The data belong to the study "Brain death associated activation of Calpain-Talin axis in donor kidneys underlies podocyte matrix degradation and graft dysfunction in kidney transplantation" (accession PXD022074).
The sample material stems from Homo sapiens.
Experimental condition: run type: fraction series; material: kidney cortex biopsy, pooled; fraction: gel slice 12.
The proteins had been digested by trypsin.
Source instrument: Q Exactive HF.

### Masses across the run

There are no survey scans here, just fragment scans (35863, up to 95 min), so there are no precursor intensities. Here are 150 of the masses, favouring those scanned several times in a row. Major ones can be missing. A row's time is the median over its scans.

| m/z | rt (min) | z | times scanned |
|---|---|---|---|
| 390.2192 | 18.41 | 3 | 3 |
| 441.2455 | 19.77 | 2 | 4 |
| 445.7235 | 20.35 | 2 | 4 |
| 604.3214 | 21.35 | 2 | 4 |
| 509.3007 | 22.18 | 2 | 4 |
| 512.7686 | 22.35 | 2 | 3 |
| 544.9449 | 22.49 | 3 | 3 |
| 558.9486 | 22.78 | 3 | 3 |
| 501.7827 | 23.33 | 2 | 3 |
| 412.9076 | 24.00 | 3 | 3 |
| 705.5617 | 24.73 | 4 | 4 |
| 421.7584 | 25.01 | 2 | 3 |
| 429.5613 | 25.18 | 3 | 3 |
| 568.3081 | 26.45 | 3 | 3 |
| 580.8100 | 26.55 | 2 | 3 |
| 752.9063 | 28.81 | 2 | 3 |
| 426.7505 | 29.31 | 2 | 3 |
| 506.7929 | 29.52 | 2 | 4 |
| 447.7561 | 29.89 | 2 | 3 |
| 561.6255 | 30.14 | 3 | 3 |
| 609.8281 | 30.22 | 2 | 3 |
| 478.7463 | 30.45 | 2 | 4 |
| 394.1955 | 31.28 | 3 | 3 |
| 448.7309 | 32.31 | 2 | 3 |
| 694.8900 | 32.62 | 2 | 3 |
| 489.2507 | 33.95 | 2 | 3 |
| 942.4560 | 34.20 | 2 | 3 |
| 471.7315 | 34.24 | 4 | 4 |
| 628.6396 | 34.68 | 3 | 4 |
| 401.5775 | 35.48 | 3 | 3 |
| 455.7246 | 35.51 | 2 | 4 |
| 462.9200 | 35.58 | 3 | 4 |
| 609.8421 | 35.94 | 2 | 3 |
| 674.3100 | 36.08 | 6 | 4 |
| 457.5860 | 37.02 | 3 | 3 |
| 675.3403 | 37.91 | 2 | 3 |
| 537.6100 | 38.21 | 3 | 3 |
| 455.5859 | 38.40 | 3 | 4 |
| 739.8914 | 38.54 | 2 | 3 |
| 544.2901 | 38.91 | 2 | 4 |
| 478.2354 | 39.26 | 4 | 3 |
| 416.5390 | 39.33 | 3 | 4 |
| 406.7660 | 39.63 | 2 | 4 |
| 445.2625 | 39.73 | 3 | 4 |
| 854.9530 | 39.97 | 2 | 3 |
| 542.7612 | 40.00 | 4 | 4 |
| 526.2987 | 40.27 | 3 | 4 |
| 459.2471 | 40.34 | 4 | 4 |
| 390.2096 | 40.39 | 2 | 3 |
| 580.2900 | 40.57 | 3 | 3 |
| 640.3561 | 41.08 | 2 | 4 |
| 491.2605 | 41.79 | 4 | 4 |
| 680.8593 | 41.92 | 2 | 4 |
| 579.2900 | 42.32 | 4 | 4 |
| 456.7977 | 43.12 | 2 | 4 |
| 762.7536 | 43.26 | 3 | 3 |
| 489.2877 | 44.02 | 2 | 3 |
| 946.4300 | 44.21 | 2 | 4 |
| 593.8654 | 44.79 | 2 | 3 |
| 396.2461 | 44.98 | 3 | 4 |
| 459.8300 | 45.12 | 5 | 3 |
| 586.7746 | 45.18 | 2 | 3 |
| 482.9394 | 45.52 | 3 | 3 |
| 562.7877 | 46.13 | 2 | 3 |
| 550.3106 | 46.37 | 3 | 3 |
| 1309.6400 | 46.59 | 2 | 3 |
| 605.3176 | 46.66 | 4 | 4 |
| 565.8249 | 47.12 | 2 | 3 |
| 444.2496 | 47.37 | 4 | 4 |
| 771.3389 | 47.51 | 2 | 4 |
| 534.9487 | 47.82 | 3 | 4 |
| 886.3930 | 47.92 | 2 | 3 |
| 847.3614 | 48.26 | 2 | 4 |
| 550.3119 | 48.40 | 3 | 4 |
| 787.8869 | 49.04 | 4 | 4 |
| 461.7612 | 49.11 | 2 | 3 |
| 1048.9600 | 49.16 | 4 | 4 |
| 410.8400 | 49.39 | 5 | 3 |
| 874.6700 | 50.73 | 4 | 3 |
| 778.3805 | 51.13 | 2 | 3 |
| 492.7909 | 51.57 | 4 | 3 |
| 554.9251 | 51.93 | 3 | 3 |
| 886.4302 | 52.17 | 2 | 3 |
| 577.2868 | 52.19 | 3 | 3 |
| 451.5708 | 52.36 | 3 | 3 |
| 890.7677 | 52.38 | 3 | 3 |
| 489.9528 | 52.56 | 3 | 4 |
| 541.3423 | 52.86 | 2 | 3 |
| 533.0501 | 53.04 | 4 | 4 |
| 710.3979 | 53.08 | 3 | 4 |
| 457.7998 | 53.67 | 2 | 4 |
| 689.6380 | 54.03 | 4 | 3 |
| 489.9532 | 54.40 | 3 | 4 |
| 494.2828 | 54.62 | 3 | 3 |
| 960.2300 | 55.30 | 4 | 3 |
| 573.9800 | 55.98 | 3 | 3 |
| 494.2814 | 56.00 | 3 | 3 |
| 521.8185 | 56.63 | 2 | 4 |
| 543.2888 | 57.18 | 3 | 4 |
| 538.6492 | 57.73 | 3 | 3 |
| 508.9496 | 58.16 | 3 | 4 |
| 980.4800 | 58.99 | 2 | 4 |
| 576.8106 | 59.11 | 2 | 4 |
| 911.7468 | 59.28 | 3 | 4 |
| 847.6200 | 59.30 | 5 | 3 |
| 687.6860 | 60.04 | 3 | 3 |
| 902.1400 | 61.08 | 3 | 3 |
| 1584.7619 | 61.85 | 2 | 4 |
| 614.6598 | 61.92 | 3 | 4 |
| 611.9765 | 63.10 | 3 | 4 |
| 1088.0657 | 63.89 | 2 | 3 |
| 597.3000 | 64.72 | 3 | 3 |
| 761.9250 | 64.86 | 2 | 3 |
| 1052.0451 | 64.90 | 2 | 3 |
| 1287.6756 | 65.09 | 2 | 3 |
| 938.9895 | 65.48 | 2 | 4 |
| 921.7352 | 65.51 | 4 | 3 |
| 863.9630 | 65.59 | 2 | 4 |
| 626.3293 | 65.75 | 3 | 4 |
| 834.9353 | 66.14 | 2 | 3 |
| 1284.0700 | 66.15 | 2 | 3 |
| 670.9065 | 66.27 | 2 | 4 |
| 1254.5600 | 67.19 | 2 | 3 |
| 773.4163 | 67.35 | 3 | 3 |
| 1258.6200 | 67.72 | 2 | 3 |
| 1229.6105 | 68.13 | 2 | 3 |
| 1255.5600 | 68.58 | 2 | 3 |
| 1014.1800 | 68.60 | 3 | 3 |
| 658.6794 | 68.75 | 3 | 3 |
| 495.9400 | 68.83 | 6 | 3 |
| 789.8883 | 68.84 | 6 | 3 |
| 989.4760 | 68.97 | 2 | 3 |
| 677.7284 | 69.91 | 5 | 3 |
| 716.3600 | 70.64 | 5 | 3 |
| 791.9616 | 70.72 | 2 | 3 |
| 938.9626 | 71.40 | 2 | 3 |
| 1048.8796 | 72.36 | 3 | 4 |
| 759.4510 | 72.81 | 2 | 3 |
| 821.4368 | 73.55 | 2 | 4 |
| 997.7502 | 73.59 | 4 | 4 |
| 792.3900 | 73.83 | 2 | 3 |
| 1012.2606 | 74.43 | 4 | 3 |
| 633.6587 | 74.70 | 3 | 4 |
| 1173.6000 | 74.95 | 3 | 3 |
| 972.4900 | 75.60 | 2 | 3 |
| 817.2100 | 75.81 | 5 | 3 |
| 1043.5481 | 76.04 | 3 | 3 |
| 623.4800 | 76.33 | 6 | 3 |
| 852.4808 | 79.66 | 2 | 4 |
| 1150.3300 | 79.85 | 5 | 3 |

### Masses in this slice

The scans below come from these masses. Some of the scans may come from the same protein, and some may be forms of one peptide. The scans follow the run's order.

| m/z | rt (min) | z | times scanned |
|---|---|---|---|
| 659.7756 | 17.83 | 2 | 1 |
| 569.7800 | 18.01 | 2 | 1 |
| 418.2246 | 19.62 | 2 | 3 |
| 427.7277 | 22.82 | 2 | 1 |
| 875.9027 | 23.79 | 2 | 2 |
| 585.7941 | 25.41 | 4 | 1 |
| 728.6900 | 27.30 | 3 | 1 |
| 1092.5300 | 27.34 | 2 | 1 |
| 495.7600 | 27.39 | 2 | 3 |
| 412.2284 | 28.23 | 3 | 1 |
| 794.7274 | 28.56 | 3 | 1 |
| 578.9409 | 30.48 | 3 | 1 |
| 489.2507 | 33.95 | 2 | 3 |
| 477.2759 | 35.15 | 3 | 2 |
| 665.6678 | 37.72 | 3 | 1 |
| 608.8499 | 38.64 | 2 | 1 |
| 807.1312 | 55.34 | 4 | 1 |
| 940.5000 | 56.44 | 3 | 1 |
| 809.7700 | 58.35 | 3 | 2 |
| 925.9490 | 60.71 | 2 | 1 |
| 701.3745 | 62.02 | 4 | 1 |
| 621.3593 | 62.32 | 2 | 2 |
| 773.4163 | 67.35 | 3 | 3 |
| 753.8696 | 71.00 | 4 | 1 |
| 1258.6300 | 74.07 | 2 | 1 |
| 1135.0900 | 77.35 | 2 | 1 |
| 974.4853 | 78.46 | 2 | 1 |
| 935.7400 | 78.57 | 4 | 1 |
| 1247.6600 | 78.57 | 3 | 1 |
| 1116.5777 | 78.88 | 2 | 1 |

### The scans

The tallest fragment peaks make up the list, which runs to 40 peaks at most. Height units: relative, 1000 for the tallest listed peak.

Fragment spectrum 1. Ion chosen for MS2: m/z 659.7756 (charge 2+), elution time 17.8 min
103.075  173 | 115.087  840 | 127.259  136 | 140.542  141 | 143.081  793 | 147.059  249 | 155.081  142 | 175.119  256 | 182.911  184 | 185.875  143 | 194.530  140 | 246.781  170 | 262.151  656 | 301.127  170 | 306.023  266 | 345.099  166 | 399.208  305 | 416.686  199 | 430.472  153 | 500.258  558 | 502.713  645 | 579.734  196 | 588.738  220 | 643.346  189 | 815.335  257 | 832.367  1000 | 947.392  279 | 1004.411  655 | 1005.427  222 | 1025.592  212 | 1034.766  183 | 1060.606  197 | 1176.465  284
Best hit: AAGDGDC(+71.04)GTTHSR
Chance of being right: 70%
Peak assignments:
- a2, 115.087
- b2, 143.081
- y1, 175.119
- y2, 262.151
- y3, 399.208
- y7++, 416.686
- y4, 500.258
- y9++, 502.713
- y11-H2O++, 579.734
- y11++, 588.738
- y7-NH3, 815.335
- y7, 832.367
- y8, 947.392
- y9, 1004.411
- y11, 1176.465

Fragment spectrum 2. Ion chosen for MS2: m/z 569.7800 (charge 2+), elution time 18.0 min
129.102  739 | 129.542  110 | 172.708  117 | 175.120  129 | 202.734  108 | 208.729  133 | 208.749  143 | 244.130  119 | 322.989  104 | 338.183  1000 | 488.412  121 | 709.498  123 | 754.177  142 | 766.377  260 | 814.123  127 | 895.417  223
Best hit: DKEGKQDYR
Chance of being right: 99%
Peak assignments:
- y1, 175.120
- b2, 244.130
- y2, 338.183
- y6, 766.377
- y7, 895.417

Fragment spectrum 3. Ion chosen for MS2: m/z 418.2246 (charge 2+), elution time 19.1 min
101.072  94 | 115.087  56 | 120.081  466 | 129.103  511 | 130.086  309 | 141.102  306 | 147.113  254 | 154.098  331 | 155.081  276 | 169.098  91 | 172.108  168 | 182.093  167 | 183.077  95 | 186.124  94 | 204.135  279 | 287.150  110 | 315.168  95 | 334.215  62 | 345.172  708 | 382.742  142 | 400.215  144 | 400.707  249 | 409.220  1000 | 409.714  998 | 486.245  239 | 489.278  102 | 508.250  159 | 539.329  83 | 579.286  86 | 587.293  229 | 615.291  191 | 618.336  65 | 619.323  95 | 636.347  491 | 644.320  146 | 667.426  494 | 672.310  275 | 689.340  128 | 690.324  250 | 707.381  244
Best hit: QAFREGK
Chance of being right: 99%
Peak assignments:
- a1, 101.072
- imm F, 120.081
- y1-H2O, 129.103
- y1-NH3, 130.086
- y1, 147.113
- a2, 172.108
- b2-H2O, 182.093
- b2-NH3, 183.077
- y2-H2O, 186.124
- y2, 204.135
- y3-H2O, 315.168
- b6++, 345.172
- parent-H2O++, 409.220
- parent-NH3++, 409.714
- b4-NH3, 486.245
- y4, 489.278
- b5-NH3, 615.291
- y5-H2O, 618.336
- y5-NH3, 619.323
- y5, 636.347
- b6-NH3, 672.310
- b6, 689.340
- y6, 707.381

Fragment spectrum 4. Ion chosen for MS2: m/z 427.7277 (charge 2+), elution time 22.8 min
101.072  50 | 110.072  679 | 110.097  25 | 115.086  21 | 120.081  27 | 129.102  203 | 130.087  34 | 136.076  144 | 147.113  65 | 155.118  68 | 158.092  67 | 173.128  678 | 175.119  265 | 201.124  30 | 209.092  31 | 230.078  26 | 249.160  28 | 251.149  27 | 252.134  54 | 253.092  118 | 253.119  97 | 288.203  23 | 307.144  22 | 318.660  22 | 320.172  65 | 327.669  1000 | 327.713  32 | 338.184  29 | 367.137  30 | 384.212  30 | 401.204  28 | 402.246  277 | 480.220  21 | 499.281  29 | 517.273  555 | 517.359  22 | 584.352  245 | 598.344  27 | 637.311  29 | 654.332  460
Best hit: SLHDNLR
Chance of being right: 99%
Peak assignments:
- imm H, 110.072
- y1-NH3, 158.092
- a2, 173.128
- y1, 175.119
- b2, 201.124
- internal-DN, 230.078
- internal-LH, 251.149
- internal-HD, 253.092
- y2, 288.203
- b3-H2O, 320.172
- y5++, 327.669
- b3, 338.184
- internal-HDN, 367.137
- y6++, 384.212
- y3, 402.246
- internal-LHDN, 480.220
- y4, 517.273
- y5-NH3, 637.311
- y5, 654.332

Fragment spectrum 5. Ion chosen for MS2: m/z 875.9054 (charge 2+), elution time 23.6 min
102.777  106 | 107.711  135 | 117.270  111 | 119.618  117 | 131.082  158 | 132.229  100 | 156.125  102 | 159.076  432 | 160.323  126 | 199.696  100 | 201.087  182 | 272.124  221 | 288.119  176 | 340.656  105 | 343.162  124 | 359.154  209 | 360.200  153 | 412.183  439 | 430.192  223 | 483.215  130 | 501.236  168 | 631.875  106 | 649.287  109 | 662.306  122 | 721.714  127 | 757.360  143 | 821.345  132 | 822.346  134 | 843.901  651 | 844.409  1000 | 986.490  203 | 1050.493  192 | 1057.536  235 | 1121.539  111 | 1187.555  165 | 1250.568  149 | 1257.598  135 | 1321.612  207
Best hit: SAEAAAEATKNM(+15.99)EAGAGR
Chance of being right: 99%
Peak assignments:
- a2, 131.082
- b2, 159.076
- internal-AEA, 272.124
- b3, 288.119
- internal-AEAA, 343.162
- b4, 359.154
- y4, 360.200
- b5-H2O, 412.183
- b5, 430.192
- b6-H2O, 483.215
- b6, 501.236
- y8-CH4SO, 757.360
- y8, 821.345
- y8 isotope, 822.346
- parent-CH4SO++, 843.901
- parent-CH4SO++ isotope, 844.409
- y10, 1050.493
- y11-CH4SO, 1057.536
- y11, 1121.539
- y12, 1250.568
- y13, 1321.612

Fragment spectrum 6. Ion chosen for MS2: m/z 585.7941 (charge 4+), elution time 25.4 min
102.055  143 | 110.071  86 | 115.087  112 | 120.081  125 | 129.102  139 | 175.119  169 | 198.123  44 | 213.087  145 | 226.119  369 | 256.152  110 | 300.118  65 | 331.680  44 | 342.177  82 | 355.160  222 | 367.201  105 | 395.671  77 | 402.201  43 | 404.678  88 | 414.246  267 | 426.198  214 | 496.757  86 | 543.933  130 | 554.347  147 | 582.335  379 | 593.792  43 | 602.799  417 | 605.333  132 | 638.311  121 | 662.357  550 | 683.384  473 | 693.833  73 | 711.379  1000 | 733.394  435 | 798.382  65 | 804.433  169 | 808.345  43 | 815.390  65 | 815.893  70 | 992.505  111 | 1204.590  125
Best hit: SRVAPAEPQEAPDSTAAGGSASKR
Chance of being right: 99%
Peak assignments:
- imm E, 102.055
- y1, 175.119
- internal-PQ-CO, 198.123
- internal-PD, 213.087
- internal-PQ, 226.119
- b5++, 256.152
- internal-PDS, 300.118
- y7++, 331.680
- internal-EPQ, 355.160
- y8++, 367.201
- y13+++, 402.201
- b4, 414.246
- internal-AEPQ, 426.198
- y11++, 496.757
- y17+++, 543.933
- b6, 582.335
- y13-H2O++, 593.792
- y13++, 602.799
- y6, 605.333
- y14++, 638.311
- y7, 662.357
- a7, 683.384
- y15-H2O++, 693.833
- b7, 711.379
- y8, 733.394
- y9, 804.433
- y17++, 815.390
- y17++ isotope, 815.893
- y11, 992.505
- y13, 1204.590

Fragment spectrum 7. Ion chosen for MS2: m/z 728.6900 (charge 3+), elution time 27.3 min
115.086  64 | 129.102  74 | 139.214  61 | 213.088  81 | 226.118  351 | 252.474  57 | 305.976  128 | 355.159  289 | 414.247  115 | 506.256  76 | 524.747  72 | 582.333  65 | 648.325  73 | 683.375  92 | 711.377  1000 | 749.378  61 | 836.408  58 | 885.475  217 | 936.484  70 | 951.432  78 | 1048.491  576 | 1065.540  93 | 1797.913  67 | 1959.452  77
Compared with scan 6, the neutral mass is about 156.10 Da lighter. Recurring here: that scan's b4, b6 and b7. Shifted by that mass, divided by the ion's charge: that scan's y7 to 506.256 (y6 here), y9 to 648.325 (y8 here), y11 to 836.408 (y10 here), y13 to 1048.491 (y12 here), y13++ to 524.747 (y12++ here).
Best hit: SRVAPAEPQEAPDSTAAGGSASK
Chance of being right: 99%
Peak assignments:
- y1-H2O, 129.102
- internal-PD, 213.088
- internal-PQ, 226.118
- internal-EPQ, 355.159
- b4, 414.247
- y6, 506.256
- y12++, 524.747
- b6, 582.333
- y8, 648.325
- b7, 711.377
- y9, 749.378
- y10, 836.408
- b9, 936.484
- y11, 951.432
- y12, 1048.491
- b10, 1065.540

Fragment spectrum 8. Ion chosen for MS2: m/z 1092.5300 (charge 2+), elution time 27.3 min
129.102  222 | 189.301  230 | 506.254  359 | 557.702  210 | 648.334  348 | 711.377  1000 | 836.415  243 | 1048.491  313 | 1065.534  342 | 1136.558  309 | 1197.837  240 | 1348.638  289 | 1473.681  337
The same neutral mass as scan 7, in a different charge state and at about the same time. Recurring here: that scan's b7, b10, y6, y8, y10 and y12.
Best hit: SRVAPAEPQEAPDSTAAGGSASK
Chance of being right: 90%
Peak assignments:
- y1-H2O, 129.102
- y6, 506.254
- y8, 648.334
- b7, 711.377
- y10, 836.415
- y12, 1048.491
- b10, 1065.534
- b11, 1136.558
- b13, 1348.638
- y16, 1473.681

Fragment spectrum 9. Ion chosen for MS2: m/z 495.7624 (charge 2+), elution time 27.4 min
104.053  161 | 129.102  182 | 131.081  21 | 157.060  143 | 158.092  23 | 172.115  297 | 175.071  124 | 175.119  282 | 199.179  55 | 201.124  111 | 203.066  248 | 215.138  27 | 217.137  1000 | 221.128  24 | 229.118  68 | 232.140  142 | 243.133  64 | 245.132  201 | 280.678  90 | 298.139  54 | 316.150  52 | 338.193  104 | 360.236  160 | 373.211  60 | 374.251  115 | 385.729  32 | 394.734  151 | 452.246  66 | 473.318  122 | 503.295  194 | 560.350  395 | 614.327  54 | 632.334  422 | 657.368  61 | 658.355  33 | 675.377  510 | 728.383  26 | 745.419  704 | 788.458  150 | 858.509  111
Best hit: SDLDSLKGR
Chance of being right: 99%
Peak assignments:
- y1-NH3, 158.092
- a2, 175.071
- y1, 175.119
- internal-SL, 201.124
- b2, 203.066
- internal-DL, 229.118
- y2, 232.140
- y5++, 280.678
- b3-H2O, 298.139
- b3, 316.150
- y6++, 338.193
- y3, 360.236
- y7-H2O++, 385.729
- y7++, 394.734
- y8++, 452.246
- y4, 473.318
- y5, 560.350
- y6-H2O, 657.368
- y6-NH3, 658.355
- y6, 675.377
- y7, 788.458

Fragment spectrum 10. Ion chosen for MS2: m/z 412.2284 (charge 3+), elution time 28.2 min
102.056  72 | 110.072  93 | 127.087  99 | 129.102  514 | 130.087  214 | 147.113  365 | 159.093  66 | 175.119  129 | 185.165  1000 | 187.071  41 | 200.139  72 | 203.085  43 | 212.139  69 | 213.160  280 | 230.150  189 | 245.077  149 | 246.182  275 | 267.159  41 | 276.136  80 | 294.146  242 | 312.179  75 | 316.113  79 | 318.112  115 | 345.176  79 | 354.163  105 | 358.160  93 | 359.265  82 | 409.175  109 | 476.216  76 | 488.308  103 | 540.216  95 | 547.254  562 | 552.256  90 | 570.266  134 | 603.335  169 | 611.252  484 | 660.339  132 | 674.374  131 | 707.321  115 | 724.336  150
Best hit: IKM(+15.99)ATADEIVK
Chance of being right: 99%
Peak assignments:
- imm E, 102.056
- y1-H2O, 129.102
- y1-NH3, 130.087
- y1, 147.113
- y2, 246.182
- y3, 359.265
- y4, 488.308
- y5, 603.335
- y6, 674.374

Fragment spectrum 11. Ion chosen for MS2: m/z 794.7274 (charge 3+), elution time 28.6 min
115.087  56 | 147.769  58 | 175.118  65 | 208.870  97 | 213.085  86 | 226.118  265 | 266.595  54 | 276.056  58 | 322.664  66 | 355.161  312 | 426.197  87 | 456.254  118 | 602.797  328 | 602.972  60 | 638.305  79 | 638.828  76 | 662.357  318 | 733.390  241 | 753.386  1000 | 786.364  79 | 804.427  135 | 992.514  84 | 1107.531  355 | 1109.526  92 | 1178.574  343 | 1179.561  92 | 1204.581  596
Best hit: (+42.01)-SRVAPAEPQEAPDSTAAGGSASKR
Chance of being right: 35%
Peak assignments:
- y1, 175.118
- internal-PD, 213.085
- internal-PQ, 226.118
- internal-EPQ, 355.161
- internal-AEPQ, 426.197
- b4, 456.254
- y13++, 602.797
- y7, 662.357
- y8, 733.390
- b7, 753.386
- y9, 804.427
- y11, 992.514
- b10, 1107.531
- b11, 1178.574
- y13, 1204.581

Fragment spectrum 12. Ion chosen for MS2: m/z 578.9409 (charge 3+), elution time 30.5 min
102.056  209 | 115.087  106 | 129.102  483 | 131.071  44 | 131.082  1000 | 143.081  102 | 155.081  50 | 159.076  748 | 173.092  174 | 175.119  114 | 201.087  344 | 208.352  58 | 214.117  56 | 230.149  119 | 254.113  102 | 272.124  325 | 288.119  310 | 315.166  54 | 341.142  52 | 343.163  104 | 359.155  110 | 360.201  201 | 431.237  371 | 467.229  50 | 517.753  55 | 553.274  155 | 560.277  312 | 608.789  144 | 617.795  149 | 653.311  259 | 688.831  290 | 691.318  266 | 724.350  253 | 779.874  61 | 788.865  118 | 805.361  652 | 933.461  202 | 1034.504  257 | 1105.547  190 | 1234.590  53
Compared with scan 5, the neutral mass is about 16.00 Da lighter. The peaks in common include scan 5's b2, b3, b4 and y4. Moved by the same mass: scan 5's y8 to 805.361, y10 to 1034.504, y11 to 1105.547, y12 to 1234.590.
Best hit: SAEAAAEATKNMEAGAGR
Chance of being right: 99%
Peak assignments:
- imm E, 102.056
- internal-AA-CO, 115.087
- a2, 131.082
- internal-AA, 143.081
- internal-AT-H2O, 155.081
- b2, 159.076
- internal-AT, 173.092
- y1, 175.119
- internal-AE, 201.087
- internal-AAA, 214.117
- internal-TK, 230.149
- internal-AEA-H2O, 254.113
- internal-AEA, 272.124
- b3, 288.119
- b4-H2O, 341.142
- internal-AEAA, 343.163
- b4, 359.155
- y4, 360.201
- y5, 431.237
- y9++, 467.229
- y10++, 517.753
- y11++, 553.274
- y6, 560.277
- y12-H2O++, 608.789
- y12++, 617.795
- y13++, 653.311
- y14++, 688.831
- y7, 691.318
- y15++, 724.350
- y16-H2O++, 779.874
- y16++, 788.865
- y8, 805.361
- y9, 933.461
- y10, 1034.504
- y11, 1105.547
- y12, 1234.590

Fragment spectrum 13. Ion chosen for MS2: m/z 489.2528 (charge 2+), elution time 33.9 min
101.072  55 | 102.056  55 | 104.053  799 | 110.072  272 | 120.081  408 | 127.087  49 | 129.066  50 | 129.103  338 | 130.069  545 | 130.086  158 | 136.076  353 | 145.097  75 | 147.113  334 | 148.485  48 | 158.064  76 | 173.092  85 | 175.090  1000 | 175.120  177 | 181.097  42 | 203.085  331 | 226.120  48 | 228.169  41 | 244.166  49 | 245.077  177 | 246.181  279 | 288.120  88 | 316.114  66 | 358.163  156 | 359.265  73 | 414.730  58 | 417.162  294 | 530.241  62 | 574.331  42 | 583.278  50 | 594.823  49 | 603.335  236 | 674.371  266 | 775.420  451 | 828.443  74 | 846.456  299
Compared with scan 10, this peptide measures about 257.17 Da lighter. Shared peaks include scan 10's y1, y2, y3, y5 and y6.
Best hit: MATADEIVK
Chance of being right: 99%
Peak assignments:
- imm E, 102.056
- imm M, 104.053
- y1-H2O, 129.103
- y1-NH3, 130.086
- internal-AT-CO, 145.097
- y1, 147.113
- internal-AT, 173.092
- a2, 175.090
- b2, 203.085
- y2-H2O, 228.169
- internal-DE, 245.077
- y2, 246.181
- internal-TAD, 288.120
- internal-ADE, 316.114
- internal-DEI, 358.163
- y3, 359.265
- y8-H2O++, 414.730
- internal-TADE, 417.162
- y5, 603.335
- y6, 674.371
- y7, 775.420
- y8-H2O, 828.443
- y8, 846.456

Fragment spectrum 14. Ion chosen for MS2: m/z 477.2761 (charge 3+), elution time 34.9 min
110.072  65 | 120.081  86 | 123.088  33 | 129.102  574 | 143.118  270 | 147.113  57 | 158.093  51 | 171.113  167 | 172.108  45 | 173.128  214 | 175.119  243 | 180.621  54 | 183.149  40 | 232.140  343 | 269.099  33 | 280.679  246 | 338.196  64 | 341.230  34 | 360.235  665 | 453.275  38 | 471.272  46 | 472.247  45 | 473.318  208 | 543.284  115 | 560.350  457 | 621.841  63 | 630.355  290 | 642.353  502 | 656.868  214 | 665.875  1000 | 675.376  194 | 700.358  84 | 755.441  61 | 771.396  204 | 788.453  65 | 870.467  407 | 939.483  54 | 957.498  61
Compared with scan 9, this peptide measures about 439.30 Da heavier. Shared peaks include scan 9's y1, y2, y3, y4, y5, y5++, y6 and y6++. Moved by the same mass: that scan's b2 to 642.353 (b6 here), b3 to 755.441 (b7 here).
Best hit: VALRSDLDSLKGR
Chance of being right: 99%
Peak assignments:
- a2, 143.118
- y1-NH3, 158.093
- b2, 171.113
- y3-NH3++, 172.108
- y1, 175.119
- y3++, 180.621
- y2, 232.140
- y5++, 280.679
- y6++, 338.196
- internal-ALR, 341.230
- y3, 360.235
- parent-H2O+++, 471.272
- internal-LRSD, 472.247
- y4, 473.318
- y5, 560.350
- y11-NH3++, 621.841
- y11++, 630.355
- b6, 642.353
- y12-H2O++, 656.868
- y12++, 665.875
- y6, 675.376
- b7, 755.441
- b8, 870.467
- b9-H2O, 939.483
- b9, 957.498

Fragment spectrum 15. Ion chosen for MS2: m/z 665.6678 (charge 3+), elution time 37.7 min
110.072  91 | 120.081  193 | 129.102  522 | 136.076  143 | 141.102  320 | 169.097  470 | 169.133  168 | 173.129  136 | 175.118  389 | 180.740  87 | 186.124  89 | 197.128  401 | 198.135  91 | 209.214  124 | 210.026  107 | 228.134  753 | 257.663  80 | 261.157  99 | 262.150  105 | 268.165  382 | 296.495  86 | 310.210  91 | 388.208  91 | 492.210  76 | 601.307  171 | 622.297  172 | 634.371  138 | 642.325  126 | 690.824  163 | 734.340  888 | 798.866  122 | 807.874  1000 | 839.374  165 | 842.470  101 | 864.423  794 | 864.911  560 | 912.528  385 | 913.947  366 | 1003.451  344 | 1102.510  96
Best hit: APVIFSHSSAYSVC(+57.02)ASRR
Chance of being right: 90%
Peak assignments:
- imm H, 110.072
- imm F, 120.081
- imm Y, 136.076
- a2, 141.102
- b2, 169.097
- internal-PV-CO, 169.133
- y1, 175.118
- internal-PV, 197.128
- internal-IF, 261.157
- b3, 268.165
- internal-PVI, 310.210
- y11++, 622.297
- y12++, 690.824
- y13++, 734.340
- y14-H2O++, 798.866
- y14++, 807.874
- y15++, 864.423
- y16++, 913.947

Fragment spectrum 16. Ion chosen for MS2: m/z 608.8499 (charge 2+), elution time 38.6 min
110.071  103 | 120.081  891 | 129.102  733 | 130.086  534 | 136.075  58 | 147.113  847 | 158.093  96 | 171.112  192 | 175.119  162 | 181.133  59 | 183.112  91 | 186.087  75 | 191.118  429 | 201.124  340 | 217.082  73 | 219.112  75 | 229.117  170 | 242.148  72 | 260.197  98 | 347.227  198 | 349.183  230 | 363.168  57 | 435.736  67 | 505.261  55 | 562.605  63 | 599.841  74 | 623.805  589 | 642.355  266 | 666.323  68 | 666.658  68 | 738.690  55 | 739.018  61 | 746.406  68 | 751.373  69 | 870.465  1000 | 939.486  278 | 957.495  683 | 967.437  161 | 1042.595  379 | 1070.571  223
Relative to scan 14, this peptide measures about 213.12 Da lighter. Recurring here: that scan's b2, b6, b8 and b9. Moved by the same mass: that scan's y3 to 147.113 (y1 here), y4 to 260.197 (y2 here), y5 to 347.227 (y3 here).
Best hit: VALRSDLDSLK
Chance of being right: 99%
Peak assignments:
- y1-H2O, 129.102
- y1-NH3, 130.086
- y1, 147.113
- b2, 171.112
- internal-SL-H2O, 183.112
- internal-SL, 201.124
- internal-DL, 229.117
- y2, 260.197
- y3, 347.227
- b8++, 435.736
- parent-H2O++, 599.841
- b6, 642.355
- b8, 870.465
- b9-H2O, 939.486
- b9, 957.495
- b10, 1070.571

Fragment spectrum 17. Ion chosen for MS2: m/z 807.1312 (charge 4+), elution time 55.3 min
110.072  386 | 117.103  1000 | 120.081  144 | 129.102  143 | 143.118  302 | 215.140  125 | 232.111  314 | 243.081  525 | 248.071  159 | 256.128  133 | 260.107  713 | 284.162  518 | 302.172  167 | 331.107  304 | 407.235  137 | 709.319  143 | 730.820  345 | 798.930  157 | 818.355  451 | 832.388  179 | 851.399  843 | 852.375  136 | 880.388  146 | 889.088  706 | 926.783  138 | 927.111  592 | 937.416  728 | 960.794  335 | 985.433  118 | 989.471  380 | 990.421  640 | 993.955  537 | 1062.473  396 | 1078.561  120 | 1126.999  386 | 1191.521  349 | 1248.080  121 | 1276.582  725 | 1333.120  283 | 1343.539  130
Best hit: VC(+57.02)STLLGLEEHLNALDRAAGDGDC(+57.02)GTTHSR
Chance of being right: 90%
Peak assignments:
- imm H, 110.072
- internal-TL, 215.140
- a2, 232.111
- internal-C(+57.02)S, 248.071
- b2, 260.107
- internal-STL-H2O, 284.162
- internal-STL, 302.172
- y14++, 730.820
- y7, 818.355
- y23+++, 832.388
- y24+++, 851.399
- y17++, 880.388
- y25+++, 889.088
- y26+++, 926.783
- y18++, 937.416
- y19-NH3++, 985.433
- y28+++, 989.471
- y9, 990.421
- y19++, 993.955
- y20++, 1062.473
- y21++, 1126.999
- y22++, 1191.521
- y23++, 1248.080
- y24++, 1276.582
- y25++, 1333.120

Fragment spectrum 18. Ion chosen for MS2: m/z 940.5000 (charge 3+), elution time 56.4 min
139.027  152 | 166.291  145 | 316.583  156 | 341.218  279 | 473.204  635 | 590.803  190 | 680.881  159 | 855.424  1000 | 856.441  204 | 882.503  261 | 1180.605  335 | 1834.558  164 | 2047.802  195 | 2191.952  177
Best hit: EQARAEGIPVEM(+15.99)VVIGDDSAFTVLKK via the M+1 peak
Chance of being right: 60%
Peak assignments:
- internal-PVEM(+15.99), 473.204
- b11++, 590.803
- b8, 855.424
- b11, 1180.605

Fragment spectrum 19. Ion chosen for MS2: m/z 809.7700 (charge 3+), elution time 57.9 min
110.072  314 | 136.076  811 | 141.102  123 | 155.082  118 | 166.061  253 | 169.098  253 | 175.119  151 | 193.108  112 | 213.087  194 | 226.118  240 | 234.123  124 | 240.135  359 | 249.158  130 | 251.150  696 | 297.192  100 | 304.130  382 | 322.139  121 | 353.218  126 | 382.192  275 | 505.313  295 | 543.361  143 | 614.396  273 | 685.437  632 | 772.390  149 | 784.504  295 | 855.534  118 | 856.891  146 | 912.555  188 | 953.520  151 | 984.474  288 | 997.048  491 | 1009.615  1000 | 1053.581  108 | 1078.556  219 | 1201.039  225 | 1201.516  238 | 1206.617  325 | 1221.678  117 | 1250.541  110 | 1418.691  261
Best hit: ASYISSARLEQPDPGAVAAAAILR
Chance of being right: 99%
Peak assignments:
- imm Y, 136.076
- internal-PG, 155.082
- y1, 175.119
- internal-PD, 213.087
- internal-QP, 226.118
- b3-H2O, 304.130
- b3, 322.139
- y11++, 505.313
- y5, 543.361
- y6, 614.396
- y7, 685.437
- y8, 784.504
- y9, 855.534
- y10, 912.555
- y19++, 953.520
- y20++, 997.048
- y11, 1009.615
- y21++, 1053.581
- b10, 1078.556
- b11, 1206.617
- y13, 1221.678
- b13, 1418.691

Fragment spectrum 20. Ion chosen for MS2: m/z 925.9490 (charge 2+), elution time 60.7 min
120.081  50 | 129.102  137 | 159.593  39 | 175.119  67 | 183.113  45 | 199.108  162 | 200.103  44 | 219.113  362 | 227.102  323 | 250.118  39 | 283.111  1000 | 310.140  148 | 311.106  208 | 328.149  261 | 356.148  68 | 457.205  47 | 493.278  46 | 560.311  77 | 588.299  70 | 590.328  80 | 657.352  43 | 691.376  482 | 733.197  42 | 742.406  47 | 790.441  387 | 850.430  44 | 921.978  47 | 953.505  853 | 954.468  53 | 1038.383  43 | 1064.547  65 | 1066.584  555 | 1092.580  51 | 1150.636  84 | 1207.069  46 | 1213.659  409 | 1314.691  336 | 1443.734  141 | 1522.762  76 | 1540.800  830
Best hit: M(+15.99)YPETFLYVTSSAGIR
Chance of being right: 90%
Peak assignments:
- imm F, 120.081
- y1, 175.119
- internal-PE-CO, 199.108
- internal-PE, 227.102
- a2, 283.111
- internal-PET-H2O, 310.140
- b2, 311.106
- internal-PET, 328.149
- internal-PETFL, 588.299
- y6, 590.328
- y7, 691.376
- y8, 790.441
- y9, 953.505
- y10, 1066.584
- y11, 1213.659
- y12, 1314.691
- y13, 1443.734
- y14, 1540.800

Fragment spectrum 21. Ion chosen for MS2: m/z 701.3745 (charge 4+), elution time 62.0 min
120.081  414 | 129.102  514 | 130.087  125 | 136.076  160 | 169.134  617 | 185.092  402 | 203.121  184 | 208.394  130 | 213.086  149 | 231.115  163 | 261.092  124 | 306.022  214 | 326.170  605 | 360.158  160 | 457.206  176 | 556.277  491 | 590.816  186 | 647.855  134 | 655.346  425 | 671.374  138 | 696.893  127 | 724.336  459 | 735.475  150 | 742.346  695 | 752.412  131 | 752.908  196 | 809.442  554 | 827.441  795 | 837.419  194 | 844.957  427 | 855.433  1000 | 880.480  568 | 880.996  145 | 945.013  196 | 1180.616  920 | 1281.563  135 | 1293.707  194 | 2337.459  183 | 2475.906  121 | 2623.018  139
Best hit: EQARAEGIPVEMVVIGDDSAFTVLKK
Chance of being right: 90%
Peak assignments:
- imm F, 120.081
- y1-H2O, 129.102
- y1-NH3, 130.087
- internal-PVE, 326.170
- internal-VEM, 360.158
- b5, 556.277
- y11++, 590.816
- internal-PVEMVV, 655.346
- y13++, 696.893
- b7-H2O, 724.336
- y6, 735.475
- b7, 742.346
- a8, 827.441
- b8-H2O, 837.419
- b8, 855.433
- b11, 1180.616
- y12, 1293.707

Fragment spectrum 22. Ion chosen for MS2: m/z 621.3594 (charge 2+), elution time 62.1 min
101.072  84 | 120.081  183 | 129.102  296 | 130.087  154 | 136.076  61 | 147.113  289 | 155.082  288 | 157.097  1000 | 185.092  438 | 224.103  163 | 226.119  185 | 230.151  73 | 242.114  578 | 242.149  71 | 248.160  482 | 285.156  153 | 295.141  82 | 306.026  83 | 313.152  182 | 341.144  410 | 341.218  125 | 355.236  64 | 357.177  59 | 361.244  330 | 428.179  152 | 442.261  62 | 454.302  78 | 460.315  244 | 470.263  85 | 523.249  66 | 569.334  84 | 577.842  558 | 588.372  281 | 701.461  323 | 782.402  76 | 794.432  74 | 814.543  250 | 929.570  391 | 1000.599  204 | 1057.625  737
Best hit: SPGADLLQVLTK
Chance of being right: 99%
Peak assignments:
- imm Q, 101.072
- y1-H2O, 129.102
- y1-NH3, 130.087
- y1, 147.113
- internal-PG, 155.082
- a2, 157.097
- b2, 185.092
- b3-H2O, 224.103
- internal-PGA, 226.119
- y2-H2O, 230.151
- b3, 242.114
- internal-LQ, 242.149
- y2, 248.160
- a4, 285.156
- b4-H2O, 295.141
- b4, 313.152
- internal-PGAD, 341.144
- internal-LQV, 341.218
- internal-LLQ, 355.236
- internal-GADL, 357.177
- y3, 361.244
- b5, 428.179
- internal-LLQV, 454.302
- y4, 460.315
- internal-DLLQ, 470.263
- b6-H2O, 523.249
- y11-NH3++, 569.334
- y11++, 577.842
- y5, 588.372
- y6, 701.461
- b8, 782.402
- y7, 814.543
- y8, 929.570
- y9, 1000.599
- y10, 1057.625

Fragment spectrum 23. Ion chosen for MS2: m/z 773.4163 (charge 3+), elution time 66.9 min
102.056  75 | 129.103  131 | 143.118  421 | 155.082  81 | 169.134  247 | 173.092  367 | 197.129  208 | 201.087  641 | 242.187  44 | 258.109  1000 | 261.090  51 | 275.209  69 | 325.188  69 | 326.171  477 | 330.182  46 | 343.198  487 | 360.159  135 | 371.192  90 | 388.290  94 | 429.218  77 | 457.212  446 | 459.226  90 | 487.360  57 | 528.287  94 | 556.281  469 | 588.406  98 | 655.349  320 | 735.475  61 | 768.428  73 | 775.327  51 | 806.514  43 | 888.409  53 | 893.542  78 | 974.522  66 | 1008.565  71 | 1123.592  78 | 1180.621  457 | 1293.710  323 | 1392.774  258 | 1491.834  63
Relative to scan 21, this peptide measures about 484.24 Da lighter. Shared peaks include scan 21's y6 and y12. Shifted by that mass: that scan's b7 to 258.109 (b3 here), b8 to 371.192 (b4 here).
Best hit: AEGIPVEMVVIGDDSAFTVLKK
Chance of being right: 99%
Peak assignments:
- imm E, 102.056
- y1-H2O, 129.103
- internal-PV-CO, 169.134
- a2, 173.092
- internal-PV, 197.129
- b2, 201.087
- internal-LK, 242.187
- b3, 258.109
- internal-EM, 261.090
- y2, 275.209
- internal-PVE, 326.171
- internal-MVV, 330.182
- a4, 343.198
- internal-VEM, 360.159
- b4, 371.192
- y3, 388.290
- internal-PVEM, 457.212
- internal-VEMV, 459.226
- y4, 487.360
- internal-PVEMV, 556.281
- y5, 588.406
- internal-PVEMVV, 655.349
- y6, 735.475
- y7, 806.514
- y8, 893.542
- y18++, 974.522
- y9, 1008.565
- y10, 1123.592
- y11, 1180.621
- y12, 1293.710
- y13, 1392.774
- y14, 1491.834

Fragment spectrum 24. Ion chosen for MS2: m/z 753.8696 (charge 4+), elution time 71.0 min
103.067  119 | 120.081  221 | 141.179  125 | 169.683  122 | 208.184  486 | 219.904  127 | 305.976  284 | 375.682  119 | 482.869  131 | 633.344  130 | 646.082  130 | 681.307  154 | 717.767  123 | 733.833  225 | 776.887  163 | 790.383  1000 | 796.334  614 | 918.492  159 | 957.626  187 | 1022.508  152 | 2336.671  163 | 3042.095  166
Best hit: IM(+15.99)RDSPVIDGHNDLPWQLLDMFNNR
Chance of being right: 60%
Peak assignments:
- imm F, 120.081
- y5, 681.307
- b13++, 733.833
- b14++, 790.383
- y6, 796.334
- y8, 1022.508

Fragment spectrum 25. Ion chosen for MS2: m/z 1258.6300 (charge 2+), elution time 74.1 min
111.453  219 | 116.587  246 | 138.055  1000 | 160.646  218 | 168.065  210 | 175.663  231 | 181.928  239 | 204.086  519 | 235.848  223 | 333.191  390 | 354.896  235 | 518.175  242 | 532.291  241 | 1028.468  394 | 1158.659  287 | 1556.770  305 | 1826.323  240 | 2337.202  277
Best hit: AAPGDRTMLDSLWAAGQELQAWK via the M+1 peak
Chance of being right: 60%
Peak assignments:
- y2, 333.191
- y4, 532.291
- b10, 1028.468
- b15, 1556.770

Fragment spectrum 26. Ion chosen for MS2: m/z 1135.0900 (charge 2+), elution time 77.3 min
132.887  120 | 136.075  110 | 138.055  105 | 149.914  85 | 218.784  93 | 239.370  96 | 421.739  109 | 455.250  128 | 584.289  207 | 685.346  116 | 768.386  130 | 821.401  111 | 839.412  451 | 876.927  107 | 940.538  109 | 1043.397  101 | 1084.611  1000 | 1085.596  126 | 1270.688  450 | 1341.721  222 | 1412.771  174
Best hit: (+42.01)-LIDAETTAAAWPNVAAVSITGR
Chance of being right: 40%
Peak assignments:
- b4, 455.250
- b5, 584.289
- b6, 685.346
- b7-H2O, 768.386
- b8-H2O, 839.412
- y11, 1084.611
- y12, 1270.688
- y13, 1341.721
- y14, 1412.771

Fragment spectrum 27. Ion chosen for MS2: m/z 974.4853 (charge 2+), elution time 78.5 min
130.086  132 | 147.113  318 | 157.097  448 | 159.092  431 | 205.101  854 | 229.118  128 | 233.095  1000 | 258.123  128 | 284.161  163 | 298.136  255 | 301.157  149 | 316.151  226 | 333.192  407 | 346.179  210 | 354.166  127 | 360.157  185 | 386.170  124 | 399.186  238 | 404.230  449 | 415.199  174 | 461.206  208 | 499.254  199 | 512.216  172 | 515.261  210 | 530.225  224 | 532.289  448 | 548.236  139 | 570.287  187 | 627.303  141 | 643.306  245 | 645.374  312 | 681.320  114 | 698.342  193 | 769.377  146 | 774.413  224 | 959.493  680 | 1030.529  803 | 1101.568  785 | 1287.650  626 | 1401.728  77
Best hit: TMLDSLWAAGQELQAWK
Chance of being right: 99%
Peak assignments:
- y1-NH3, 130.086
- y1, 147.113
- imm W, 159.092
- a2, 205.101
- internal-LD, 229.118
- b2, 233.095
- internal-WA, 258.123
- internal-LDS, 316.151
- y2, 333.192
- b3, 346.179
- internal-MLD, 360.157
- y3, 404.230
- b4, 461.206
- internal-QELQ, 499.254
- y4-NH3, 515.261
- b5-H2O, 530.225
- y4, 532.289
- b5, 548.236
- b6-H2O, 643.306
- y5, 645.374
- y6, 774.413
- y8, 959.493
- y9, 1030.529
- y10, 1101.568
- y11, 1287.650

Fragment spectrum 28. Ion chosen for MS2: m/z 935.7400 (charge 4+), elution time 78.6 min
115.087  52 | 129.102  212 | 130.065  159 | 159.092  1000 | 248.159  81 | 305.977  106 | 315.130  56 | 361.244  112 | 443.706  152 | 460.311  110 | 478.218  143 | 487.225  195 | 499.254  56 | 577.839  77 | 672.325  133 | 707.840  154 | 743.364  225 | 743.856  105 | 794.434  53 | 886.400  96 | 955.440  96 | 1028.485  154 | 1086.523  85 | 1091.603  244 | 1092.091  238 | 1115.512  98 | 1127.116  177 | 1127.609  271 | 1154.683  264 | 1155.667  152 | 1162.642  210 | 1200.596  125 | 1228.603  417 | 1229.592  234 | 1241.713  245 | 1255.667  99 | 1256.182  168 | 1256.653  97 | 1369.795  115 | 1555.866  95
Best hit: AAPGDRTMLDSLWAAGQELQAWKSPGADLLQVLTK via the M+2 peak
Chance of being right: 90%
Peak assignments:
- a2, 115.087
- y1-H2O, 129.102
- imm W, 159.092
- y2, 248.159
- internal-GQE, 315.130
- y3, 361.244
- y4, 460.311
- internal-QELQ, 499.254
- y11++, 577.839
- b13++, 707.840
- b14++, 743.364
- b10, 1028.485
- y20++, 1091.603
- b11, 1115.512
- y21++, 1127.116
- y21++ isotope, 1127.609
- y11, 1154.683
- y22++, 1162.642
- a12, 1200.596
- b12, 1228.603
- y12, 1241.713
- y23++, 1255.667
- y13, 1369.795
- y14, 1555.866

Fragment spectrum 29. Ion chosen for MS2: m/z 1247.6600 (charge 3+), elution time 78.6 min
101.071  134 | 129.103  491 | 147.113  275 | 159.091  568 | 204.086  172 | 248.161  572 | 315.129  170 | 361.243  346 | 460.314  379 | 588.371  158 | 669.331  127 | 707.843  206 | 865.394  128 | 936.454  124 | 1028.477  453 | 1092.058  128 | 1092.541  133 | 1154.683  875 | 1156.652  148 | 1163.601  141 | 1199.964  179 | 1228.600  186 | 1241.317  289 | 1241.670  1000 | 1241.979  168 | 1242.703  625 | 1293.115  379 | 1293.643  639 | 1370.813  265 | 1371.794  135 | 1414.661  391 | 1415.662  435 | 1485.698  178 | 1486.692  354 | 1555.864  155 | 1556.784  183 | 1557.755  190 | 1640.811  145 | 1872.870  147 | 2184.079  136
Best hit: AAPGDRTMLDSLWAAGQELQAWKSPGADLLQVLTK via the M+3 peak
Chance of being right: 65%
Also possible: AAPGDRTMLDSLWAAGQ(+0.98)ELQAWKSPGADLLQVLTK via the M+2 peak 15%; AAPGDRTMLDSLWAAGQELQ(+0.98)AWKSPGADLLQVLTK via the M+2 peak 10%
Peak assignments (first sequence):
- imm Q, 101.071
- y1-H2O, 129.103
- y1, 147.113
- imm W, 159.091
- y2, 248.161
- internal-GQE, 315.129
- y3, 361.243
- y4, 460.314
- y5, 588.371
- b7, 669.331
- b13++, 707.843
- b10, 1028.477
- y11, 1154.683
- b12, 1228.600
- b13, 1414.661
- b13 isotope, 1415.662
- b14, 1485.698
- b14 isotope, 1486.692
- y14, 1555.864

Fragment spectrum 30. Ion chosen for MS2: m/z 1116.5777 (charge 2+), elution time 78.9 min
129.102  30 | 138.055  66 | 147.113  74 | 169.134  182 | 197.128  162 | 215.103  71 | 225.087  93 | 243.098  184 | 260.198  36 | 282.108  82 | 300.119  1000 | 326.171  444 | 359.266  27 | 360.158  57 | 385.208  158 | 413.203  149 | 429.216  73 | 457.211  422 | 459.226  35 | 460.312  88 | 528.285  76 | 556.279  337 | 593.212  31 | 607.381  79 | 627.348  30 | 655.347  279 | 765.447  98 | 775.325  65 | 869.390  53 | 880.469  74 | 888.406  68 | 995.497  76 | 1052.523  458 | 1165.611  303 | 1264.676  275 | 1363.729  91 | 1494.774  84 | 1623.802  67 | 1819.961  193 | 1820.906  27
Best hit: (+42.01)-AEGIPVEMVVIGDDSAFTVLK
Chance of being right: 80%
Peak assignments:
- y1-H2O, 129.102
- y1, 147.113
- internal-PV-CO, 169.134
- internal-PV, 197.128
- a2, 215.103
- b2-H2O, 225.087
- b2, 243.098
- y2, 260.198
- b3-H2O, 282.108
- b3, 300.119
- internal-PVE, 326.171
- y3, 359.266
- internal-VEM, 360.158
- a4, 385.208
- b4, 413.203
- internal-PVEM, 457.211
- internal-VEMV, 459.226
- y4, 460.312
- internal-PVEMV, 556.279
- y5, 607.381
- internal-PVEMVV, 655.347
- y7, 765.447
- y8, 880.469
- y9, 995.497
- y10, 1052.523
- y11, 1165.611
- y12, 1264.676
- y13, 1363.729
- y14, 1494.774
- y15, 1623.802
- y17, 1819.961

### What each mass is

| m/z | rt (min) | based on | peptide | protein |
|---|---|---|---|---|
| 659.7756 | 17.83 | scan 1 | AAGDGDC(+71.04)GTTHSR (uncertain) | TKFC, if the peptide is right |
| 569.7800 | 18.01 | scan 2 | DKEGKQDYR | GATB |
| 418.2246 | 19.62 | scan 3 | QAFREGK | DPEP1 |
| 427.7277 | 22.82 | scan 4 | SLHDNLR | GATB |
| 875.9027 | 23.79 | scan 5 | SAEAAAEATKNM(+15.99)EAGAGR | TKFC |
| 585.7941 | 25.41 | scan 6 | SRVAPAEPQEAPDSTAAGGSASKR | TKFC |
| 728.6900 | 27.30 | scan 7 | SRVAPAEPQEAPDSTAAGGSASK | TKFC |
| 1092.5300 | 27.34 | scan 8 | SRVAPAEPQEAPDSTAAGGSASK | TKFC |
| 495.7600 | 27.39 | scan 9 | SDLDSLKGR | TKFC |
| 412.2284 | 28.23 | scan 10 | IKM(+15.99)ATADEIVK | TKFC |
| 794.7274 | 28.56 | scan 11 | (+42.01)-SRVAPAEPQEAPDSTAAGGSASKR (only a guess) | TKFC, if the peptide is right |
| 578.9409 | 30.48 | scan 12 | SAEAAAEATKNMEAGAGR | TKFC |
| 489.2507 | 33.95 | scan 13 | MATADEIVK | TKFC |
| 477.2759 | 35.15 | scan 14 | VALRSDLDSLKGR | TKFC |
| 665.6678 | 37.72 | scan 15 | APVIFSHSSAYSVC(+57.02)ASRR | DPEP1 |
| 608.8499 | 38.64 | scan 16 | VALRSDLDSLK | TKFC |
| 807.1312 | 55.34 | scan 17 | VC(+57.02)STLLGLEEHLNALDRAAGDGDC(+57.02)GTTHSR | TKFC |
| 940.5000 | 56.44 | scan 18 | EQARAEGIPVEM(+15.99)VVIGDDSAFTVLKK via the M+1 peak (uncertain) | TKFC, if the peptide is right |
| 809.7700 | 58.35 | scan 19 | ASYISSARLEQPDPGAVAAAAILR | TKFC |
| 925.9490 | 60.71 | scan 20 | M(+15.99)YPETFLYVTSSAGIR | DPEP1 |
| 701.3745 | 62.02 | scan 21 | EQARAEGIPVEMVVIGDDSAFTVLKK | TKFC |
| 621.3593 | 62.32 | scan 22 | SPGADLLQVLTK | TKFC |
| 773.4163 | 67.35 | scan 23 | AEGIPVEMVVIGDDSAFTVLKK | TKFC |
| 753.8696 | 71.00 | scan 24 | IM(+15.99)RDSPVIDGHNDLPWQLLDMFNNR (uncertain) | DPEP1, if the peptide is right |
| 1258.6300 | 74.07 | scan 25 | AAPGDRTMLDSLWAAGQELQAWK via the M+1 peak (uncertain) | TKFC, if the peptide is right |
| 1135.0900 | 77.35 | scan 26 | (+42.01)-LIDAETTAAAWPNVAAVSITGR (only a guess) | TKFC, if the peptide is right |
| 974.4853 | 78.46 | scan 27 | TMLDSLWAAGQELQAWK | TKFC |
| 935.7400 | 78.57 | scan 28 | AAPGDRTMLDSLWAAGQELQAWKSPGADLLQVLTK via the M+2 peak | TKFC |
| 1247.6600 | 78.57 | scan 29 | AAPGDRTMLDSLWAAGQELQAWKSPGADLLQVLTK via the M+3 peak (uncertain) | TKFC |
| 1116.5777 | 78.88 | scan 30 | (+42.01)-AEGIPVEMVVIGDDSAFTVLK (uncertain) | TKFC, if the peptide is right |

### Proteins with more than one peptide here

- Scans 2 and 4: 2 peptides of Glutamyl-tRNA(Gln) amidotransferase subunit B, mitochondrial (GATB, O75879). These scans cover residues 197-203 and 328-336 of its 557 residues.
- Scans 3, 15 and 20: 3 peptides of Dipeptidase 1 (DPEP1, P16444). These scans cover residues 111-133 and 229-246 of its 411 residues. Scan 24 may belong here too.
- Scans 5, 6, 7, 8, 9, 10, 12, 13, 14, 16, 17, 19, 21, 22, 23, 27, 28 and 29: 15 peptides of Triokinase/FMN cyclase (TKFC, Q3LXA3). These scans cover residues 36-48, 123-148, 229-239, 350-373, 381-410, 488-522 and 526-567 of its 575 residues. Scans 1, 11, 18, 25, 26 and 30 may belong here too.